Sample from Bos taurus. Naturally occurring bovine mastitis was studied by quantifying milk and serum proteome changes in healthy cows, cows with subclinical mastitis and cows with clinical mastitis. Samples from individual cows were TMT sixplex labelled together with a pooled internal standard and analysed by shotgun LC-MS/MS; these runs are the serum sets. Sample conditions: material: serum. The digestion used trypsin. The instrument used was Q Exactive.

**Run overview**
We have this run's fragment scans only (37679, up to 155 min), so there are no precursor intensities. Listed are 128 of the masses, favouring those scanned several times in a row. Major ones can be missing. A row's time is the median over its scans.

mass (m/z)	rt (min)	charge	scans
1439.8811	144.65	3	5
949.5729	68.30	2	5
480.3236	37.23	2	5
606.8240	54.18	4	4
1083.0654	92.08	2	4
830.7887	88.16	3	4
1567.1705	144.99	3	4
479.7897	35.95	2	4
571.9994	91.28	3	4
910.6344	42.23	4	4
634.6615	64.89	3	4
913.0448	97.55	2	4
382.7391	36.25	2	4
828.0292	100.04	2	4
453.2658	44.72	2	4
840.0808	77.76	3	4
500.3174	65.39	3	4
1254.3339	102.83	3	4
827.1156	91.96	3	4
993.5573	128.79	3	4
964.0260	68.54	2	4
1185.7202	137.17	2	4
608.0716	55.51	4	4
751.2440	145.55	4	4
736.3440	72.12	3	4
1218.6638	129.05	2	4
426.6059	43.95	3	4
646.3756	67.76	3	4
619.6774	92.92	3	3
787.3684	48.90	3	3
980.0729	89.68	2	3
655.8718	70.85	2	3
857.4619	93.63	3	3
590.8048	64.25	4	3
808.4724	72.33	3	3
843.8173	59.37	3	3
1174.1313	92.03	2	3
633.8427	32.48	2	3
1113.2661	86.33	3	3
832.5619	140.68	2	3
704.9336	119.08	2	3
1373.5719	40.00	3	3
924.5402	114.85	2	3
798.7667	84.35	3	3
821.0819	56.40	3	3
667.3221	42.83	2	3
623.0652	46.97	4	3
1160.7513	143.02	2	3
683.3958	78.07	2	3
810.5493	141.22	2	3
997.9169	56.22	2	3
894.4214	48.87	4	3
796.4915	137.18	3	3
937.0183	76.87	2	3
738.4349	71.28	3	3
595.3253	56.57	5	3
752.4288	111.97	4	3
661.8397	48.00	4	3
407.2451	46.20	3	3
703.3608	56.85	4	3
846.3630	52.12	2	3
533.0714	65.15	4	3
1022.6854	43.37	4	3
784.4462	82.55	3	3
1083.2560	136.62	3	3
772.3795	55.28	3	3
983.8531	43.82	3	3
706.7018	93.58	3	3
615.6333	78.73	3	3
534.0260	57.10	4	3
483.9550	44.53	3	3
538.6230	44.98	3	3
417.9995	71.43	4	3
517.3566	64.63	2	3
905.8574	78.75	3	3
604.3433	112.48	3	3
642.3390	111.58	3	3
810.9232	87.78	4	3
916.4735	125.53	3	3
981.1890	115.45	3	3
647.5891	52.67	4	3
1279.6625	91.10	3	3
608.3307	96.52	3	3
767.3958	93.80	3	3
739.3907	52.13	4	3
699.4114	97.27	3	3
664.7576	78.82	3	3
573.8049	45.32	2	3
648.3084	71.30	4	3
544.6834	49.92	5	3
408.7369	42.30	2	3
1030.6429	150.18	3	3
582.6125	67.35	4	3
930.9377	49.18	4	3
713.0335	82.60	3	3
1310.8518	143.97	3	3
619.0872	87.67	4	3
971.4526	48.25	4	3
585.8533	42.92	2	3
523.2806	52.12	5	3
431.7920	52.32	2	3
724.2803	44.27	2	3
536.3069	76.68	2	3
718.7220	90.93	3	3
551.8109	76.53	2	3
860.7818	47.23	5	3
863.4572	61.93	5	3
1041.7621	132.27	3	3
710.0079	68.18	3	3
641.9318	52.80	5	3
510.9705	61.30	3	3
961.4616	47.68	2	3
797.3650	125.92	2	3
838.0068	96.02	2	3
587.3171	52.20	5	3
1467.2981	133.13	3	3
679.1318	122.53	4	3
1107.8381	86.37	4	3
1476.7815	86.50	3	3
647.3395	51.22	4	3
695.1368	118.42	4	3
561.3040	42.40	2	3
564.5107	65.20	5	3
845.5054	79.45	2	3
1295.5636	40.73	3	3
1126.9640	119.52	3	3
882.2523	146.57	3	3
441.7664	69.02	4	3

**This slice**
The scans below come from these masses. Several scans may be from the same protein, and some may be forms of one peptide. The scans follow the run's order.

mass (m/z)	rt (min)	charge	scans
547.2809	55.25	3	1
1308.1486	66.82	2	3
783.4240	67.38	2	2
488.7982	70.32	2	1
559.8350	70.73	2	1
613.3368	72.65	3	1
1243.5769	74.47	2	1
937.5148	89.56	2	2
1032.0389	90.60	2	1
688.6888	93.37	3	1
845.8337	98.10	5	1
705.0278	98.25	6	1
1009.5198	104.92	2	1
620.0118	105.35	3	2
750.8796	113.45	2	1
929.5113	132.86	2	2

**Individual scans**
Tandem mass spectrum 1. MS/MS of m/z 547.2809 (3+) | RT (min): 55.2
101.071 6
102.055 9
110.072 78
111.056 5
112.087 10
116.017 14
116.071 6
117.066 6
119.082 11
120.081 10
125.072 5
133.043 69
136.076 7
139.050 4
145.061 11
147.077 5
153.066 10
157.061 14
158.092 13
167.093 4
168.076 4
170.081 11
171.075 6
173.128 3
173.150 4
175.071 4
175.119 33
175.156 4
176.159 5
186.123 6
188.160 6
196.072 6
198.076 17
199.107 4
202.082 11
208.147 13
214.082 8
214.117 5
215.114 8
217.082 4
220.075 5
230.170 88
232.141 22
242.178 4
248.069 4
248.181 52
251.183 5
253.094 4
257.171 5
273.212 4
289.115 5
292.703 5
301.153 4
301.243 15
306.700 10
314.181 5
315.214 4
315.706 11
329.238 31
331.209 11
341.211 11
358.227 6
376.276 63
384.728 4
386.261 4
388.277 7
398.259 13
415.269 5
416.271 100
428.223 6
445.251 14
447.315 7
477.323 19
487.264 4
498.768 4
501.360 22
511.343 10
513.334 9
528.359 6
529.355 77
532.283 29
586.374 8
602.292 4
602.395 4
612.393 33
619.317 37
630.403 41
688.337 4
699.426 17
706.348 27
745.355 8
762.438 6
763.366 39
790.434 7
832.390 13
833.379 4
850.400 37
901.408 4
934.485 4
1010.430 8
Candidates: {"[+229.1629]-VSITC[+57.0215]SGSSSNVGR": 0.99}
Fragment ions:
- 112.087: imm R-NH3
- 117.066: SG-CO internal
- 133.043: imm C(cam)
- 145.061: SG internal
- 147.077: SS-CO internal
- 157.061: SS-H2O internal
- 158.092: y1-NH3
- 175.071: SS internal
- 175.119: y1
- 186.123: NV-CO internal
- 202.082: SN internal
- 214.117: NV internal
- 215.114: y2-NH3
- 220.075: C[+57.0215]S-CO internal
- 230.170: cleaved tag
- 232.141: y2
- 248.069: C[+57.0215]S internal
- 289.115: SSN internal
- 301.153: y6-H2O++
- 301.243: a1
- 314.181: y3-NH3
- 329.238: b1
- 331.209: y3
- 388.277: a2
- 398.259: b2-H2O
- 416.271: b2
- 428.223: y4-NH3
- 445.251: y4
- 501.360: a3
- 511.343: b3-H2O
- 529.355: b3
- 532.283: y5
- 602.292: y6-NH3
- 612.393: b4-H2O
- 619.317: y6
- 630.403: b4
- 688.337: y7-H2O
- 706.348: y7
- 745.355: y8-H2O
- 762.438: a5
- 763.366: y8
- 790.434: b5
- 832.390: y9-H2O
- 833.379: y9-NH3
- 850.400: y9
- 934.485: b7
- 1010.430: y10

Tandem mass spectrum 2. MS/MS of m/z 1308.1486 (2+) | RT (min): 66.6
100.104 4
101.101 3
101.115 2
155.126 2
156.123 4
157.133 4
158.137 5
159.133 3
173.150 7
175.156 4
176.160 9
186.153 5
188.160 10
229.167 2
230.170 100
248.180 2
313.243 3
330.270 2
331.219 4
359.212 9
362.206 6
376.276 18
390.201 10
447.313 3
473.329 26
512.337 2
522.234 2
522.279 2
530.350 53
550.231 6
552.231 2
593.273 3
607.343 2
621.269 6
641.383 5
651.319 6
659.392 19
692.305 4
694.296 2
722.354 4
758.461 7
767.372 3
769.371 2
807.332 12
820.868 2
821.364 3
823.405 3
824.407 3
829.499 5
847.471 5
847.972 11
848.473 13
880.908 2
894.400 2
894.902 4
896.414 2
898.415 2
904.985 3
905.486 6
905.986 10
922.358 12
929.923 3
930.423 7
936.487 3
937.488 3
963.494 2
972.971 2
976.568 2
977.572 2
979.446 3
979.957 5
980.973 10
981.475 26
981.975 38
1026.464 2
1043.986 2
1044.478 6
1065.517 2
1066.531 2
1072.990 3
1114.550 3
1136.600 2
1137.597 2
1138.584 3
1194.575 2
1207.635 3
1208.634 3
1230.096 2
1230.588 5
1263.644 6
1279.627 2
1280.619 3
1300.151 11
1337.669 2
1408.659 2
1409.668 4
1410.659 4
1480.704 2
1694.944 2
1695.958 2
Candidates: {"[+229.1629]-C[+57.0215]C[+57.0215]AADDK[+229.1629]EAC[+57.0215]FAVEGPK[+229.1629]": 0.99}
Fragment ions:
- 230.170: cleaved tag
- 362.206: a1
- 376.276: y1
- 390.201: b1
- 473.329: y2
- 512.337: y3-H2O
- 522.234: a2
- 530.350: y3
- 550.231: b2
- 593.273: a3
- 621.269: b3
- 641.383: y4-H2O
- 659.392: y4
- 692.305: b4
- 758.461: y5
- 807.332: b5
- 829.499: y6
- 847.471: y11++
- 904.985: y12++
- 905.486: y12++ M+1
- 905.986: y12++ M+2
- 922.358: b6
- 976.568: y7
- 977.572: y7 M+1
- 1136.600: y8
- 1137.597: y8 M+1
- 1207.635: y9
- 1208.634: y9 M+1
- 1279.627: b7
- 1408.659: b8

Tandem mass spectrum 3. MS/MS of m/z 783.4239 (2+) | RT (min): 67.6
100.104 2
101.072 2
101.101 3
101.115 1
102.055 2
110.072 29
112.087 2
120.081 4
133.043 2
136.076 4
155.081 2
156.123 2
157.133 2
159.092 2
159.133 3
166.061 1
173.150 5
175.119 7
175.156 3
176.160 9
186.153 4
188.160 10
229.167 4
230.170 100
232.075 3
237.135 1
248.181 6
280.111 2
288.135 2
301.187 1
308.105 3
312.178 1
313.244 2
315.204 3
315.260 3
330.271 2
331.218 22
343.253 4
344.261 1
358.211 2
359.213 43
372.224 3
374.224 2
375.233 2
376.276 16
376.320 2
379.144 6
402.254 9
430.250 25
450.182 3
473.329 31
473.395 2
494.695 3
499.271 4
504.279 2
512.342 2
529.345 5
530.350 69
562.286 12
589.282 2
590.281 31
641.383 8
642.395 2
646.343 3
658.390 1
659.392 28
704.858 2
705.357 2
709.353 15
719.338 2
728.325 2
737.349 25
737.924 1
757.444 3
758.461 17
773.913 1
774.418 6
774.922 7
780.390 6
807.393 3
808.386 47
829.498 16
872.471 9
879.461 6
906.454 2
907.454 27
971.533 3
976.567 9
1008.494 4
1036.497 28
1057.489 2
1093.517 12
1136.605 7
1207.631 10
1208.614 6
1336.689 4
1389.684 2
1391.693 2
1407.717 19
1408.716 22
Against scan 2, the neutral mass is about 1049.45 Da lighter. The peaks in common include that scan's y2, y3, y4, y5, y6, y7, y8 and y9. Moved by the same mass: scan 2's b8 to 359.213 (b1 here).
Candidates: {"[+229.1629]-EAC[+57.0215]FAVEGPK[+229.1629]": 0.99}
Fragment ions:
- 102.055: imm E
- 120.081: imm F
- 133.043: imm C(cam)
- 155.081: GP internal
- 230.170: cleaved tag
- 232.075: AC[+57.0215] internal
- 280.111: C[+57.0215]F-CO internal
- 308.105: C[+57.0215]F internal
- 331.218: a1
- 359.213: b1
- 376.276: y1
- 379.144: AC[+57.0215]F internal
- 402.254: a2
- 430.250: b2
- 450.182: AC[+57.0215]FA internal
- 473.329: y2
- 512.342: y3-H2O
- 530.350: y3
- 562.286: a3
- 590.281: b3
- 641.383: y4-H2O
- 659.392: y4
- 709.353: a4
- 719.338: b4-H2O
- 737.349: b4
- 758.461: y5
- 774.418: parent-H2O++
- 774.922: parent-H2O++ M+1
- 780.390: a5
- 808.386: b5
- 829.498: y6
- 879.461: a6
- 907.454: b6
- 976.567: y7
- 1036.497: b7
- 1093.517: b8
- 1136.605: y8
- 1207.631: y9

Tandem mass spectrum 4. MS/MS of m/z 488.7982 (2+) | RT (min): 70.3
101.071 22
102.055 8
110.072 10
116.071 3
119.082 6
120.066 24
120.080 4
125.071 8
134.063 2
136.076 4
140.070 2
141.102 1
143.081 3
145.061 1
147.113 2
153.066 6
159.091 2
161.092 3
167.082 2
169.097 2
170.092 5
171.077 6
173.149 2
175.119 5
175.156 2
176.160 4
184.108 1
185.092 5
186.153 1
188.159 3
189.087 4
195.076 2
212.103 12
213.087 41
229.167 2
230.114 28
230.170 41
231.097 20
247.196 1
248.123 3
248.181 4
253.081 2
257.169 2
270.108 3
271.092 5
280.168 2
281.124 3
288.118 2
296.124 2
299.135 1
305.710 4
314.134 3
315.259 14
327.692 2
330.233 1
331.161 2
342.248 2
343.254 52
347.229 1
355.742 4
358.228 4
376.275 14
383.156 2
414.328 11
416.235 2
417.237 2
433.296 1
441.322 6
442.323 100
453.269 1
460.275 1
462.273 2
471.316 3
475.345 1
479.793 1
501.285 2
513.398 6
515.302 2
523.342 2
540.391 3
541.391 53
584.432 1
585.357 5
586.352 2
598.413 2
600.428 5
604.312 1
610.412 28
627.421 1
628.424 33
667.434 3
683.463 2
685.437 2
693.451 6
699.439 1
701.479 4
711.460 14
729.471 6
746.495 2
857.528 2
Candidates: {"[+229.1629]-LVVSTQT": 0.98}
Fragment ions:
- 101.071: imm Q
- 102.055: y1-H2O
- 120.066: y1
- 161.092: ST-CO internal
- 171.077: ST-H2O internal
- 189.087: ST internal
- 230.114: y2-H2O
- 230.170: cleaved tag
- 231.097: y2-NH3
- 248.123: y2
- 315.259: a1
- 331.161: y3-H2O
- 343.254: b1
- 414.328: a2
- 442.323: b2
- 479.793: parent-H2O++
- 513.398: a3
- 541.391: b3
- 600.428: a4
- 610.412: b4-H2O
- 628.424: b4
- 701.479: a5
- 711.460: b5-H2O
- 729.471: b5
- 857.528: b6

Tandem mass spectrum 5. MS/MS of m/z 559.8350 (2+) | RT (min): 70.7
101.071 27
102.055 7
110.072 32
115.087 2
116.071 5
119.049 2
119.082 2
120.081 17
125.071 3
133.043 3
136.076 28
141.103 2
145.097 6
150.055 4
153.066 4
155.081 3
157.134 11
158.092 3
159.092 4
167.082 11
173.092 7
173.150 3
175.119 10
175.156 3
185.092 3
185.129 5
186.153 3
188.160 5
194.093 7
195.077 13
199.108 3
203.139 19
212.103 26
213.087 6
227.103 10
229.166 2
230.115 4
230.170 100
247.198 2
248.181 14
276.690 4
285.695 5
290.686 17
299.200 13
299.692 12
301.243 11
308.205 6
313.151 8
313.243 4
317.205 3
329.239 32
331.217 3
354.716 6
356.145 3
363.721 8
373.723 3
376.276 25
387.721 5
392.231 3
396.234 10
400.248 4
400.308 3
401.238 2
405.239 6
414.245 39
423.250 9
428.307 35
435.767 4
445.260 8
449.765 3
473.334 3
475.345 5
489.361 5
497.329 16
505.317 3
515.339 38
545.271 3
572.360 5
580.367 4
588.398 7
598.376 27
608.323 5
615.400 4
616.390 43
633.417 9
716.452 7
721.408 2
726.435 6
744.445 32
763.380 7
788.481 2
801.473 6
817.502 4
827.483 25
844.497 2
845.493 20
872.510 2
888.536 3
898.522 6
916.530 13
Candidates: {"[+229.1629]-VVSTQTALA": 0.99}
Fragment ions:
- 101.071: imm Q
- 185.129: y2-H2O
- 203.139: y2
- 230.170: cleaved tag
- 301.243: a1
- 329.239: b1
- 400.308: a2
- 428.307: b2
- 497.329: b3-H2O
- 515.339: b3
- 598.376: b4-H2O
- 616.390: b4
- 716.452: a5
- 726.435: b5-H2O
- 744.445: b5
- 817.502: a6
- 827.483: b6-H2O
- 845.493: b6
- 888.536: a7
- 898.522: b7-H2O
- 916.530: b7

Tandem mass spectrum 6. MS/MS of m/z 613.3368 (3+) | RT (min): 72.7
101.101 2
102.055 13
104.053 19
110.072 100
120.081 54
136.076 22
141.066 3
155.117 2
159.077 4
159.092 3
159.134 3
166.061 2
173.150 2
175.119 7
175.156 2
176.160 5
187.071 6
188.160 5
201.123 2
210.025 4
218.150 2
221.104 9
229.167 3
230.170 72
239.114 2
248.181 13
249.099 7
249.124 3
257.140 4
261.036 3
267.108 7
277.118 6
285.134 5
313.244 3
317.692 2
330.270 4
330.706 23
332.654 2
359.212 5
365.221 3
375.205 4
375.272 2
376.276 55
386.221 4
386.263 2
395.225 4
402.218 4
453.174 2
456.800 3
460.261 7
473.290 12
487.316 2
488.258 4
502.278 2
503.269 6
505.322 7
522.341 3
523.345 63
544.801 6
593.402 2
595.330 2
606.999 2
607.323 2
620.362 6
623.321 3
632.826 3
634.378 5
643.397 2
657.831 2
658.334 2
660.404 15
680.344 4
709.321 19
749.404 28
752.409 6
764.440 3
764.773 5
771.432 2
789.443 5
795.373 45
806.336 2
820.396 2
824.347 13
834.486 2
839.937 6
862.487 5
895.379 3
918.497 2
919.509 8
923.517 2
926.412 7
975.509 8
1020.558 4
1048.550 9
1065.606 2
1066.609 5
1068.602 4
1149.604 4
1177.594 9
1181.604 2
Candidates: no confident match

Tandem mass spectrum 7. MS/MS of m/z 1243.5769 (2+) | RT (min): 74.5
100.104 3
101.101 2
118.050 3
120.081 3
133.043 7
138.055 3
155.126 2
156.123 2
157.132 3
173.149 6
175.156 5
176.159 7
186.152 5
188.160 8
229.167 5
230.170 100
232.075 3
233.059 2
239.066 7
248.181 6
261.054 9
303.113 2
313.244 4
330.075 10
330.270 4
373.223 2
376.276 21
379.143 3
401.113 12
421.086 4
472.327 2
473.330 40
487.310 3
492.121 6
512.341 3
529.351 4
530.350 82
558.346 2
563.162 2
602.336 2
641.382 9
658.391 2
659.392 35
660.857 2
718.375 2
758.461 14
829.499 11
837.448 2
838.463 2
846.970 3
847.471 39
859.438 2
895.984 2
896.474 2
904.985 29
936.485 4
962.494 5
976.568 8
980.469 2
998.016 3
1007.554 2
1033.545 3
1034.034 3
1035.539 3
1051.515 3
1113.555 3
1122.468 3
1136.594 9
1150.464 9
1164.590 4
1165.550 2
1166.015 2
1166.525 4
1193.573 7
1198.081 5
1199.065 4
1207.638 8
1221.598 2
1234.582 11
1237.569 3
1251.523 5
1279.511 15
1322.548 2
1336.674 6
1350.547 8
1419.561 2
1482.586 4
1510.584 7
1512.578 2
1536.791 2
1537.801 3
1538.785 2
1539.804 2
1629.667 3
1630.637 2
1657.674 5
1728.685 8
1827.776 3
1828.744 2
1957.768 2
Compared with scan 2, this peptide measures about 129.14 Da lighter. Shared peaks include scan 2's y2, y3, y4, y5, y6, y7, y8 and y9. Moved by the same mass: that scan's b7 to 1150.464, b8 to 1279.511.
Candidates: {"[+229.1629]-C[+57.0215]C[+57.0215]AADDK[+100.0160]EAC[+57.0215]FAVEGPK[+229.1629]": 0.90}
Fragment ions:
- 120.081: imm F
- 133.043: imm C(cam)
- 230.170: cleaved tag
- 232.075: C[+57.0215]A internal
- 303.113: C[+57.0215]AA internal
- 376.276: y1
- 379.143: AC[+57.0215]F internal
- 473.330: y2
- 512.341: y3-H2O
- 530.350: y3
- 641.382: y4-H2O
- 659.392: y4
- 758.461: y5
- 829.499: y6
- 976.568: y7
- 1136.594: y8
- 1150.464: b7
- 1207.638: y9
- 1234.582: parent-H2O++
- 1251.523: a8
- 1279.511: b8
- 1322.548: a9
- 1336.674: y10
- 1350.547: b9
- 1482.586: a10
- 1510.584: b10
- 1728.685: b12

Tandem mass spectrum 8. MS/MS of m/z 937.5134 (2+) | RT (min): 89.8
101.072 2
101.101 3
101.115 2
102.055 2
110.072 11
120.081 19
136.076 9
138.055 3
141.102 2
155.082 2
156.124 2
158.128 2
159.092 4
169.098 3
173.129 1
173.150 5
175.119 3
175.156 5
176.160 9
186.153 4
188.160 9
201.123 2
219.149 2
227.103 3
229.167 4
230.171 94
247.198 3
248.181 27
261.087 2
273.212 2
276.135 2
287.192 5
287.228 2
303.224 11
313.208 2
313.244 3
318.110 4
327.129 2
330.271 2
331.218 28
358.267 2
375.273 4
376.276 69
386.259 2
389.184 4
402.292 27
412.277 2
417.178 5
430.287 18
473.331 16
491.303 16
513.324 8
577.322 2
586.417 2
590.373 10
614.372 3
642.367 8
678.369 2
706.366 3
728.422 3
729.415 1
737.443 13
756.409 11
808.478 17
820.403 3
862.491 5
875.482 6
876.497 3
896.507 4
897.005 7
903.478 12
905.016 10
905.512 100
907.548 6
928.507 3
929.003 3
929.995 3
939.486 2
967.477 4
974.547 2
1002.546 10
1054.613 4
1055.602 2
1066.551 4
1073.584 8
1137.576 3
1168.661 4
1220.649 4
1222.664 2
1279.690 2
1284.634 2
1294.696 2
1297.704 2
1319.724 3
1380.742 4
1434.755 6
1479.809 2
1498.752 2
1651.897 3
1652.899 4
Candidates: {"[+229.1629]-TVM[+15.9949]ENFVAFVDK[+229.1629]": 0.99}
Fragment ions:
- 102.055: imm E
- 120.081: imm F
- 230.171: cleaved tag
- 303.224: a1
- 331.218: b1
- 358.267: y1-H2O
- 376.276: y1
- 402.292: a2
- 412.277: b2-H2O
- 430.287: b2
- 491.303: y2
- 513.324: b3-CH4SO
- 577.322: b3
- 590.373: y3
- 642.367: b4-CH4SO
- 678.369: a4
- 706.366: b4
- 737.443: y4
- 756.409: b5-CH4SO
- 808.478: y5
- 820.403: b5
- 903.478: b6-CH4SO
- 905.512: parent-CH4SO++
- 907.548: y6
- 928.507: parent-H2O++
- 929.003: parent-NH3++
- 939.486: a6
- 967.477: b6
- 1002.546: b7-CH4SO
- 1054.613: y7
- 1066.551: b7
- 1073.584: b8-CH4SO
- 1137.576: b8
- 1168.661: y8
- 1220.649: b9-CH4SO
- 1279.690: y9-H2O
- 1297.704: y9
- 1319.724: b10-CH4SO
- 1380.742: y10-CH4SO
- 1434.755: b11-CH4SO
- 1479.809: y11-CH4SO
- 1498.752: b11

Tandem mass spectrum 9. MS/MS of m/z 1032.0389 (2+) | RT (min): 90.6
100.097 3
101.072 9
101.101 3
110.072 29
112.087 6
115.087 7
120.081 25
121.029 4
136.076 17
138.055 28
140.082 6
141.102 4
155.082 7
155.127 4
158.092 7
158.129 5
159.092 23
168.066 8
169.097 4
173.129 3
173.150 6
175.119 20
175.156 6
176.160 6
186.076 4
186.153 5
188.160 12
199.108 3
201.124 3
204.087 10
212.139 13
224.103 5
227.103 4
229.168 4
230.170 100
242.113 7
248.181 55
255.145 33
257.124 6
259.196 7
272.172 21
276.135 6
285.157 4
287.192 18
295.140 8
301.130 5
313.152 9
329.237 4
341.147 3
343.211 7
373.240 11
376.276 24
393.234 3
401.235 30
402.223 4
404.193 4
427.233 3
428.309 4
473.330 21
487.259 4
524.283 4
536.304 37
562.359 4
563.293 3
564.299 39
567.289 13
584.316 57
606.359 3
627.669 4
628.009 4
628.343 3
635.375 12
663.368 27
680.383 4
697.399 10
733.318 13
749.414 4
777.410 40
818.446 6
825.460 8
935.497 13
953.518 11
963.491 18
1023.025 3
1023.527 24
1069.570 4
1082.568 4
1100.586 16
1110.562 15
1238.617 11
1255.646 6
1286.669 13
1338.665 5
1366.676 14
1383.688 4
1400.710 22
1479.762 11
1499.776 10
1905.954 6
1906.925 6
Candidates: {"[+229.1629]-GNYVNWFQQIPGSAPR": 0.99}
Fragment ions:
- 101.072: imm Q
- 112.087: imm R-NH3
- 120.081: imm F
- 136.076: imm Y
- 141.102: AP-CO internal
- 155.082: PG internal
- 158.092: y1-NH3
- 159.092: imm W
- 169.097: AP internal
- 175.119: y1
- 224.103: PGS-H2O internal
- 230.170: cleaved tag
- 242.113: PGS internal
- 255.145: y2-NH3
- 257.124: QQ internal
- 259.196: a1
- 272.172: y2
- 276.135: FQ internal
- 287.192: b1
- 301.130: NW internal
- 313.152: PGSA internal
- 343.211: y3
- 373.240: a2
- 401.235: b2
- 404.193: FQQ internal
- 487.259: y5
- 536.304: a3
- 564.299: b3
- 567.289: y6-NH3
- 584.316: y6
- 635.375: a4
- 663.368: b4
- 697.399: y7
- 749.414: a5
- 777.410: b5
- 825.460: y8
- 935.497: a6
- 953.518: y9
- 963.491: b6
- 1023.025: parent-H2O++
- 1023.527: parent-NH3++
- 1082.568: y10-H2O
- 1100.586: y10
- 1110.562: b7
- 1238.617: b8
- 1286.669: y11
- 1366.676: b9
- 1383.688: y12-NH3
- 1400.710: y12
- 1479.762: b10
- 1499.776: y13

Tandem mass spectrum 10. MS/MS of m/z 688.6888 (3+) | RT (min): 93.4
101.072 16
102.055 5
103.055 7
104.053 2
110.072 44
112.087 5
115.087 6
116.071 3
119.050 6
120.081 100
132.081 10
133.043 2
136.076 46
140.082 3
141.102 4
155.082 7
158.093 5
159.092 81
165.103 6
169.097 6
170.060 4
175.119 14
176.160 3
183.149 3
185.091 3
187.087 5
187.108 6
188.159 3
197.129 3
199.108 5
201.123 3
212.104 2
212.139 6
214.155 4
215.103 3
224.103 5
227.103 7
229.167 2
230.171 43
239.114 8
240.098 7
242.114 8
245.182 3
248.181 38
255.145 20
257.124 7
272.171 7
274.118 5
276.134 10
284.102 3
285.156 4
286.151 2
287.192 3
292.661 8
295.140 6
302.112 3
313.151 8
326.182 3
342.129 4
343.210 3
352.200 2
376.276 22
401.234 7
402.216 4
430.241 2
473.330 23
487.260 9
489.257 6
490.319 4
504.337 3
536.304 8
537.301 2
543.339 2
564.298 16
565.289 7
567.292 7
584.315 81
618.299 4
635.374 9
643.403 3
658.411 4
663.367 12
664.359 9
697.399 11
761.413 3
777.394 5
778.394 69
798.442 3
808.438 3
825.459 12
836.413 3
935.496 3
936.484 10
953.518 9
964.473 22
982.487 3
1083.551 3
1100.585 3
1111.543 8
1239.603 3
Relative to scan 9, the neutral mass is about 0.98 Da heavier. Shared peaks include scan 9's y2, y3, y5, y6, y7, y8, y9 and y10. Shifted by that mass: scan 9's b5 to 778.394, b6 to 964.473, b7 to 1111.543, b8 to 1239.603.
Candidates: {"[+229.1629]-GNYVN[+0.9840]WFQQIPGSAPR": 0.99}
Fragment ions:
- 101.072: imm Q
- 112.087: imm R-NH3
- 120.081: imm F
- 136.076: imm Y
- 141.102: AP-CO internal
- 155.082: PG internal
- 158.093: y1-NH3
- 159.092: imm W
- 169.097: AP internal
- 175.119: y1
- 187.108: VN[+0.9840]-CO internal
- 215.103: VN[+0.9840] internal
- 224.103: PGS-H2O internal
- 230.171: cleaved tag
- 242.114: PGS internal
- 255.145: y2-NH3
- 257.124: QQ internal
- 272.171: y2
- 274.118: N[+0.9840]W-CO internal
- 276.134: FQ internal
- 287.192: b1
- 292.661: y6++
- 302.112: N[+0.9840]W internal
- 313.151: PGSA internal
- 326.182: y3-NH3
- 343.210: y3
- 401.234: b2
- 430.241: y4
- 487.260: y5
- 536.304: a3
- 564.298: b3
- 567.292: y6-NH3
- 584.315: y6
- 635.374: a4
- 663.367: b4
- 697.399: y7
- 778.394: b5
- 808.438: y8-NH3
- 825.459: y8
- 936.484: y9-NH3
- 953.518: y9
- 964.473: b6
- 1083.551: y10-NH3
- 1100.585: y10
- 1111.543: b7
- 1239.603: b8

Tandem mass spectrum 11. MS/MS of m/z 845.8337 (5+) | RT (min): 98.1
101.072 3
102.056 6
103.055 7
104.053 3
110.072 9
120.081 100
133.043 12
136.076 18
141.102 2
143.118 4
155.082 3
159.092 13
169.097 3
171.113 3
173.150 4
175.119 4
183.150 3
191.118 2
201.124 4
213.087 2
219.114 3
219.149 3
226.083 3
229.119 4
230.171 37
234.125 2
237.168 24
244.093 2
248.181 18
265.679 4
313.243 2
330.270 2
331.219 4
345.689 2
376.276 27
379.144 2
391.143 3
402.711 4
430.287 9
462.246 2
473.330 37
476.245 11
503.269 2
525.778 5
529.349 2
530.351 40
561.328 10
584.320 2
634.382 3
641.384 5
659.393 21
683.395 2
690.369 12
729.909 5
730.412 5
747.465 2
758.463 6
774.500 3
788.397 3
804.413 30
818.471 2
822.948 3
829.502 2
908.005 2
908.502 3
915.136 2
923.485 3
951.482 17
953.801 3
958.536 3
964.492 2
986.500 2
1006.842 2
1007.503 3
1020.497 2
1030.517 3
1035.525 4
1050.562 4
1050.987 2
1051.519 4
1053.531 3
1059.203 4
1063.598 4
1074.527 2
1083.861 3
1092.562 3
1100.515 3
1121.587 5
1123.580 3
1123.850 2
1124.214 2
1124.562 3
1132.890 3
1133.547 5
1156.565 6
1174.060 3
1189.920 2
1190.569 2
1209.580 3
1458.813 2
Against scan 2, the neutral mass is about 1609.85 Da heavier. Shared peaks include scan 2's y1, y2, y3, y4, y5 and y6.
Candidates: {"[+229.1629]-TVMENFVAFVDK[+229.1629]C[+57.0215]C[+57.0215]AADDK[+229.1629]EAC[+57.0215]FAVEGPK[+229.1629]": 0.99}
Fragment ions:
- 102.056: imm E
- 104.053: imm M
- 120.081: imm F
- 133.043: imm C(cam)
- 143.118: VA-CO internal
- 155.082: GP internal
- 171.113: VA internal
- 191.118: AF-CO internal
- 201.124: VE-CO internal
- 219.114: AF internal
- 226.083: EN-H2O internal
- 229.119: VE internal
- 230.171: cleaved tag
- 237.168: y2++
- 244.093: EN internal
- 265.679: y3++
- 331.219: b1
- 376.276: y1
- 379.144: AC[+57.0215]F internal
- 430.287: b2
- 473.330: y2
- 530.351: y3
- 561.328: b3
- 641.384: y4-H2O
- 659.393: y4
- 690.369: b4
- 758.463: y5
- 804.413: b5
- 829.502: y6
- 915.136: y18+++
- 923.485: a6
- 951.482: b6
- 986.500: y20+++
- 1006.842: b20+++
- 1030.517: b21+++
- 1035.525: y21+++
- 1059.203: y22+++
- 1083.861: b22+++
- 1121.587: b8
- 1132.890: b23+++
- 1156.565: b24+++

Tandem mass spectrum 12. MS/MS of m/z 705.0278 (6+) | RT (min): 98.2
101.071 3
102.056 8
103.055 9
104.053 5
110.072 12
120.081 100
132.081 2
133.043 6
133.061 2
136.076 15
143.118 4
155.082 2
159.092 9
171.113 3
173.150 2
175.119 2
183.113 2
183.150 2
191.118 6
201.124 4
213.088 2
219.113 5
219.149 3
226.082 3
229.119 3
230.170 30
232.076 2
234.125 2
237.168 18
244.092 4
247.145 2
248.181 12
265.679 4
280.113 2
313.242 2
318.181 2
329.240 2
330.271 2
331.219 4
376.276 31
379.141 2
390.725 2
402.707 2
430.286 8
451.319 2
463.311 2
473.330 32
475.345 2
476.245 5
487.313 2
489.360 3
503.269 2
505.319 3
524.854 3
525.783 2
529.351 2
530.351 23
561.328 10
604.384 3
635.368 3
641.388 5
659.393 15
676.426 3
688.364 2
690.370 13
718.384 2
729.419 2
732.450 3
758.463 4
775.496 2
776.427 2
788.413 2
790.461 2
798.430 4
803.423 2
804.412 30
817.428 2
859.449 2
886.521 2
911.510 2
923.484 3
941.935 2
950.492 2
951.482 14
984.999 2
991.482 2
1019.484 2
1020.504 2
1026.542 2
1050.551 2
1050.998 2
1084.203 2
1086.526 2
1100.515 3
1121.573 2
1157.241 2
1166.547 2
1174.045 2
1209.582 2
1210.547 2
Same neutral mass as scan 11, at another charge and at about the same time. Recurring here: scan 11's b6, y1, y2, y2++, y3, y3++, y4 and y5.
Candidates: {"[+229.1629]-TVMENFVAFVDK[+229.1629]C[+57.0215]C[+57.0215]AADDK[+229.1629]EAC[+57.0215]FAVEGPK[+229.1629]": 0.90}
Fragment ions:
- 102.056: imm E
- 104.053: imm M
- 120.081: imm F
- 133.043: imm C(cam)
- 143.118: VA-CO internal
- 155.082: GP internal
- 171.113: VA internal
- 191.118: AF-CO internal
- 201.124: VE-CO internal
- 219.113: AF internal
- 219.149: FV-CO internal
- 226.082: EN-H2O internal
- 229.119: VE internal
- 230.170: cleaved tag
- 232.076: C[+57.0215]A internal
- 237.168: y2++
- 244.092: EN internal
- 247.145: FV internal
- 265.679: y3++
- 318.181: FVA internal
- 331.219: b1
- 376.276: y1
- 379.141: AC[+57.0215]F internal
- 430.286: b2
- 473.330: y2
- 530.351: y3
- 561.328: b3
- 641.388: y4-H2O
- 659.393: y4
- 690.370: b4
- 758.463: y5
- 804.412: b5
- 911.510: b12-H2O++
- 923.484: a6
- 951.482: b6
- 1050.551: b7

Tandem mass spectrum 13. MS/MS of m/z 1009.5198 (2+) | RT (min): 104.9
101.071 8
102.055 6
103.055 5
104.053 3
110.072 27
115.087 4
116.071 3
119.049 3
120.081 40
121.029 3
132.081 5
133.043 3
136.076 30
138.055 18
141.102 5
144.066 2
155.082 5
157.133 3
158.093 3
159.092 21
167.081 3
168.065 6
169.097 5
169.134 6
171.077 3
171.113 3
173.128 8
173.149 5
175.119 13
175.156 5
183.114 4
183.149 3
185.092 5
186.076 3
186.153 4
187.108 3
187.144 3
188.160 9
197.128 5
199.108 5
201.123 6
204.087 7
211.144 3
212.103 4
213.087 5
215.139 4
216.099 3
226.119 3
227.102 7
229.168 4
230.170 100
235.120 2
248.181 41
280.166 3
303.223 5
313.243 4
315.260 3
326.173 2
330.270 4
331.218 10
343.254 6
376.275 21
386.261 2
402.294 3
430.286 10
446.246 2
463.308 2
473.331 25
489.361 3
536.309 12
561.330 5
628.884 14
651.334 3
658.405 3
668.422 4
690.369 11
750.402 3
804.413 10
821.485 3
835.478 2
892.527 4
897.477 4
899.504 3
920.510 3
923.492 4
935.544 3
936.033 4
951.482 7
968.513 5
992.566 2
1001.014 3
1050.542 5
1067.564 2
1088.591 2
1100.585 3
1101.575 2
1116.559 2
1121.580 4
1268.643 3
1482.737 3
Compared with scan 12, the neutral mass is about 2207.10 Da lighter. The peaks in common include scan 12's b1, b2, b3, b4, b5, b6 and b7.
Candidates: {"[+229.1629]-TVMENFVAFVDK[+229.1629]C[+57.0215]": 0.90}
Fragment ions:
- 102.055: imm E
- 104.053: imm M
- 120.081: imm F
- 133.043: imm C(cam)
- 230.170: cleaved tag
- 303.223: a1
- 331.218: b1
- 402.294: a2
- 430.286: b2
- 536.309: y2
- 561.330: b3
- 651.334: y3
- 690.369: b4
- 750.402: y4
- 804.413: b5
- 897.477: y5
- 920.510: b12++
- 923.492: a6
- 951.482: b6
- 968.513: y6
- 1001.014: parent-NH3++
- 1050.542: b7
- 1067.564: y7
- 1121.580: b8
- 1268.643: b9
- 1482.737: b11

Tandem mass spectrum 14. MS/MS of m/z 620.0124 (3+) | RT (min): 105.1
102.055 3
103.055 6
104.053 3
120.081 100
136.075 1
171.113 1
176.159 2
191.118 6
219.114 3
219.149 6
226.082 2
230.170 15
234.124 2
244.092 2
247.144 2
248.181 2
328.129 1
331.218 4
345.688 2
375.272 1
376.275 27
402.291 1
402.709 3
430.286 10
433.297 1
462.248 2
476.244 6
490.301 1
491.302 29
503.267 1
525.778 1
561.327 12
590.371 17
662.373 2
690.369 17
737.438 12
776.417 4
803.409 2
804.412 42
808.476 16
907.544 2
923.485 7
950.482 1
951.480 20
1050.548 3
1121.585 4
Against scan 8, the neutral mass is about 16.00 Da lighter. Recurring here: that scan's b1, b2, y1, y2, y3, y4, y5 and y6. Moved by the same mass: that scan's b3 to 561.327, b4 to 690.369, b5 to 804.412, b6 to 951.480, b7 to 1050.548.
Candidates: {"[+229.1629]-TVMENFVAFVDK[+229.1629]": 0.99}
Fragment ions:
- 102.055: imm E
- 104.053: imm M
- 120.081: imm F
- 171.113: VA internal
- 191.118: AF-CO internal
- 219.114: AF internal
- 219.149: FV-CO internal
- 226.082: EN-H2O internal
- 230.170: cleaved tag
- 244.092: EN internal
- 247.144: FV internal
- 331.218: b1
- 376.275: y1
- 402.291: a2
- 430.286: b2
- 491.302: y2
- 561.327: b3
- 590.371: y3
- 662.373: a4
- 690.369: b4
- 737.438: y4
- 776.417: a5
- 804.412: b5
- 808.476: y5
- 907.544: y6
- 923.485: a6
- 951.480: b6
- 1050.548: b7
- 1121.585: b8

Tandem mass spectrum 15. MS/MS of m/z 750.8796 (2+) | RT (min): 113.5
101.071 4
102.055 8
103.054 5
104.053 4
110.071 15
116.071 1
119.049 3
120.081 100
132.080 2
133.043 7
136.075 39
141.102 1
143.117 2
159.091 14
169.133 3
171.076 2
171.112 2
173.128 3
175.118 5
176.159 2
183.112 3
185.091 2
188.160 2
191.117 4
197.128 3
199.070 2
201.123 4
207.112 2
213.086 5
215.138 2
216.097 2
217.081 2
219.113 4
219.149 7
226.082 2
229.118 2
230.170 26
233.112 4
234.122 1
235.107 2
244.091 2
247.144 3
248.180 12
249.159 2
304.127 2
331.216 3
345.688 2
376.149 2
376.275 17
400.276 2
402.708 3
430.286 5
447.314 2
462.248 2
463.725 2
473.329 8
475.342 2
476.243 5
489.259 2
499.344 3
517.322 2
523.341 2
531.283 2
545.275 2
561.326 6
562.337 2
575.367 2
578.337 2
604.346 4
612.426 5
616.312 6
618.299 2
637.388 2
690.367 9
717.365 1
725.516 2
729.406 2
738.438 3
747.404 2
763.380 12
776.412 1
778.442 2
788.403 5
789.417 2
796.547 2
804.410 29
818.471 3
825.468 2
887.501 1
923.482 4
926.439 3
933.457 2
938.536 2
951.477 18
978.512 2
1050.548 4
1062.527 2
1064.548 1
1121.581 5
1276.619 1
Against scan 14, this peptide measures about 357.27 Da lighter. The peaks in common include that scan's b1, b2, b3, b4, b5, b6, b7 and b8.
Candidates: {"[+229.1629]-TVMENFVAFVD": 0.99}
Fragment ions:
- 102.055: imm E
- 104.053: imm M
- 120.081: imm F
- 230.170: cleaved tag
- 233.112: y2
- 331.216: b1
- 430.286: b2
- 561.326: b3
- 690.367: b4
- 776.412: a5
- 804.410: b5
- 923.482: a6
- 933.457: b6-H2O
- 951.477: b6
- 1050.548: b7
- 1121.581: b8

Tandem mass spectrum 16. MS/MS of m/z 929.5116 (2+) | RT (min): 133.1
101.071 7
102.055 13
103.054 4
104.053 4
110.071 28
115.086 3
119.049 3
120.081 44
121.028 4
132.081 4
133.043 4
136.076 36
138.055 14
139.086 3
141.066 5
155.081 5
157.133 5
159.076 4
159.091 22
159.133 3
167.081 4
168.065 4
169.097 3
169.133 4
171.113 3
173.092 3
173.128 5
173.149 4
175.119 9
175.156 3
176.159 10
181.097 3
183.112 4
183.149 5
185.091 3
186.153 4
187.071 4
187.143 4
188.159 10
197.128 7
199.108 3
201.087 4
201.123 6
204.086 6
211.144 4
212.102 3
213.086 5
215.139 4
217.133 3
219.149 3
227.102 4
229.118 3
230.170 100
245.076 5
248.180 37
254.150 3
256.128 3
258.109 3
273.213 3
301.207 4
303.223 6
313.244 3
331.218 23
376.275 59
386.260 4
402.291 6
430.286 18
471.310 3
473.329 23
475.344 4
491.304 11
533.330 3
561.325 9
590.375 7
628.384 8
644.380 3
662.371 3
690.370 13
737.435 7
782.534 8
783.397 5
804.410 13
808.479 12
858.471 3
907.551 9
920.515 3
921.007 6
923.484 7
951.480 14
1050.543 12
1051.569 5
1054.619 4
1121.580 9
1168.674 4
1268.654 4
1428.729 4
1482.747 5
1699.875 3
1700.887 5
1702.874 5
Same neutral mass as scan 14, in a different charge state, but 28 min later. Shared peaks include scan 14's b7, b8, y1, y2, y3, y4, y5 and y6.
Candidates: {"[+229.1629]-TVMENFVAFVDK[+229.1629]": 0.99}
Fragment ions:
- 102.055: imm E
- 104.053: imm M
- 120.081: imm F
- 230.170: cleaved tag
- 303.223: a1
- 331.218: b1
- 376.275: y1
- 402.291: a2
- 430.286: b2
- 491.304: y2
- 533.330: a3
- 561.325: b3
- 590.375: y3
- 662.371: a4
- 690.370: b4
- 737.435: y4
- 804.410: b5
- 808.479: y5
- 907.551: y6
- 920.515: parent-H2O++
- 921.007: parent-NH3++
- 923.484: a6
- 951.480: b6
- 1050.543: b7
- 1054.619: y7
- 1121.580: b8
- 1168.674: y8
- 1268.654: b9
- 1428.729: y10
- 1482.747: b11

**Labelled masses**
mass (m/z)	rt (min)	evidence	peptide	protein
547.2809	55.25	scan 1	[+229.1629]-VSITC[+57.0215]SGSSSNVGR	Ig-like domain-containing protein (A0A3Q1LWV8)
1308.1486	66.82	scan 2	[+229.1629]-C[+57.0215]C[+57.0215]AADDK[+229.1629]EAC[+57.0215]FAVEGPK[+229.1629]	ALB
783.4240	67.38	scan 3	[+229.1629]-EAC[+57.0215]FAVEGPK[+229.1629]	ALB
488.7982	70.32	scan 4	[+229.1629]-LVVSTQT	ALB
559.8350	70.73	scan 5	[+229.1629]-VVSTQTALA	ALB
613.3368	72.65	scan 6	unlabelled	-
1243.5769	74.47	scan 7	[+229.1629]-C[+57.0215]C[+57.0215]AADDK[+100.0160]EAC[+57.0215]FAVEGPK[+229.1629]	ALB
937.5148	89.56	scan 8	[+229.1629]-TVM[+15.9949]ENFVAFVDK[+229.1629]	ALB
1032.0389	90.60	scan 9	[+229.1629]-GNYVNWFQQIPGSAPR	Ig-like domain-containing protein (A0A3Q1LWV8)
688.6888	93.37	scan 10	[+229.1629]-GNYVN[+0.9840]WFQQIPGSAPR	Ig-like domain-containing protein (A0A3Q1LWV8)
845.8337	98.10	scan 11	[+229.1629]-TVMENFVAFVDK[+229.1629]C[+57.0215]C[+57.0215]AADDK[+229.1629]EAC[+57.0215]FAVEGPK[+229.1629]	ALB
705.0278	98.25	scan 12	[+229.1629]-TVMENFVAFVDK[+229.1629]C[+57.0215]C[+57.0215]AADDK[+229.1629]EAC[+57.0215]FAVEGPK[+229.1629]	ALB
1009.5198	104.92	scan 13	[+229.1629]-TVMENFVAFVDK[+229.1629]C[+57.0215]	ALB
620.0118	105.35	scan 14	[+229.1629]-TVMENFVAFVDK[+229.1629]	ALB
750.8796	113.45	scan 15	[+229.1629]-TVMENFVAFVD	ALB
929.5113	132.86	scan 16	[+229.1629]-TVMENFVAFVDK[+229.1629]	ALB

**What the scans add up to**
- Scans 1, 9 and 10: 2 peptides of Ig-like domain-containing protein (A0A3Q1LWV8). These scans cover residues 18-47 of its 103 residues.
- Scans 2, 3, 4, 5, 7, 8, 11, 12, 13, 14, 15 and 16: 8 peptides of Albumin (ALB, P02769). These scans cover residues 569-607 of its 607 residues.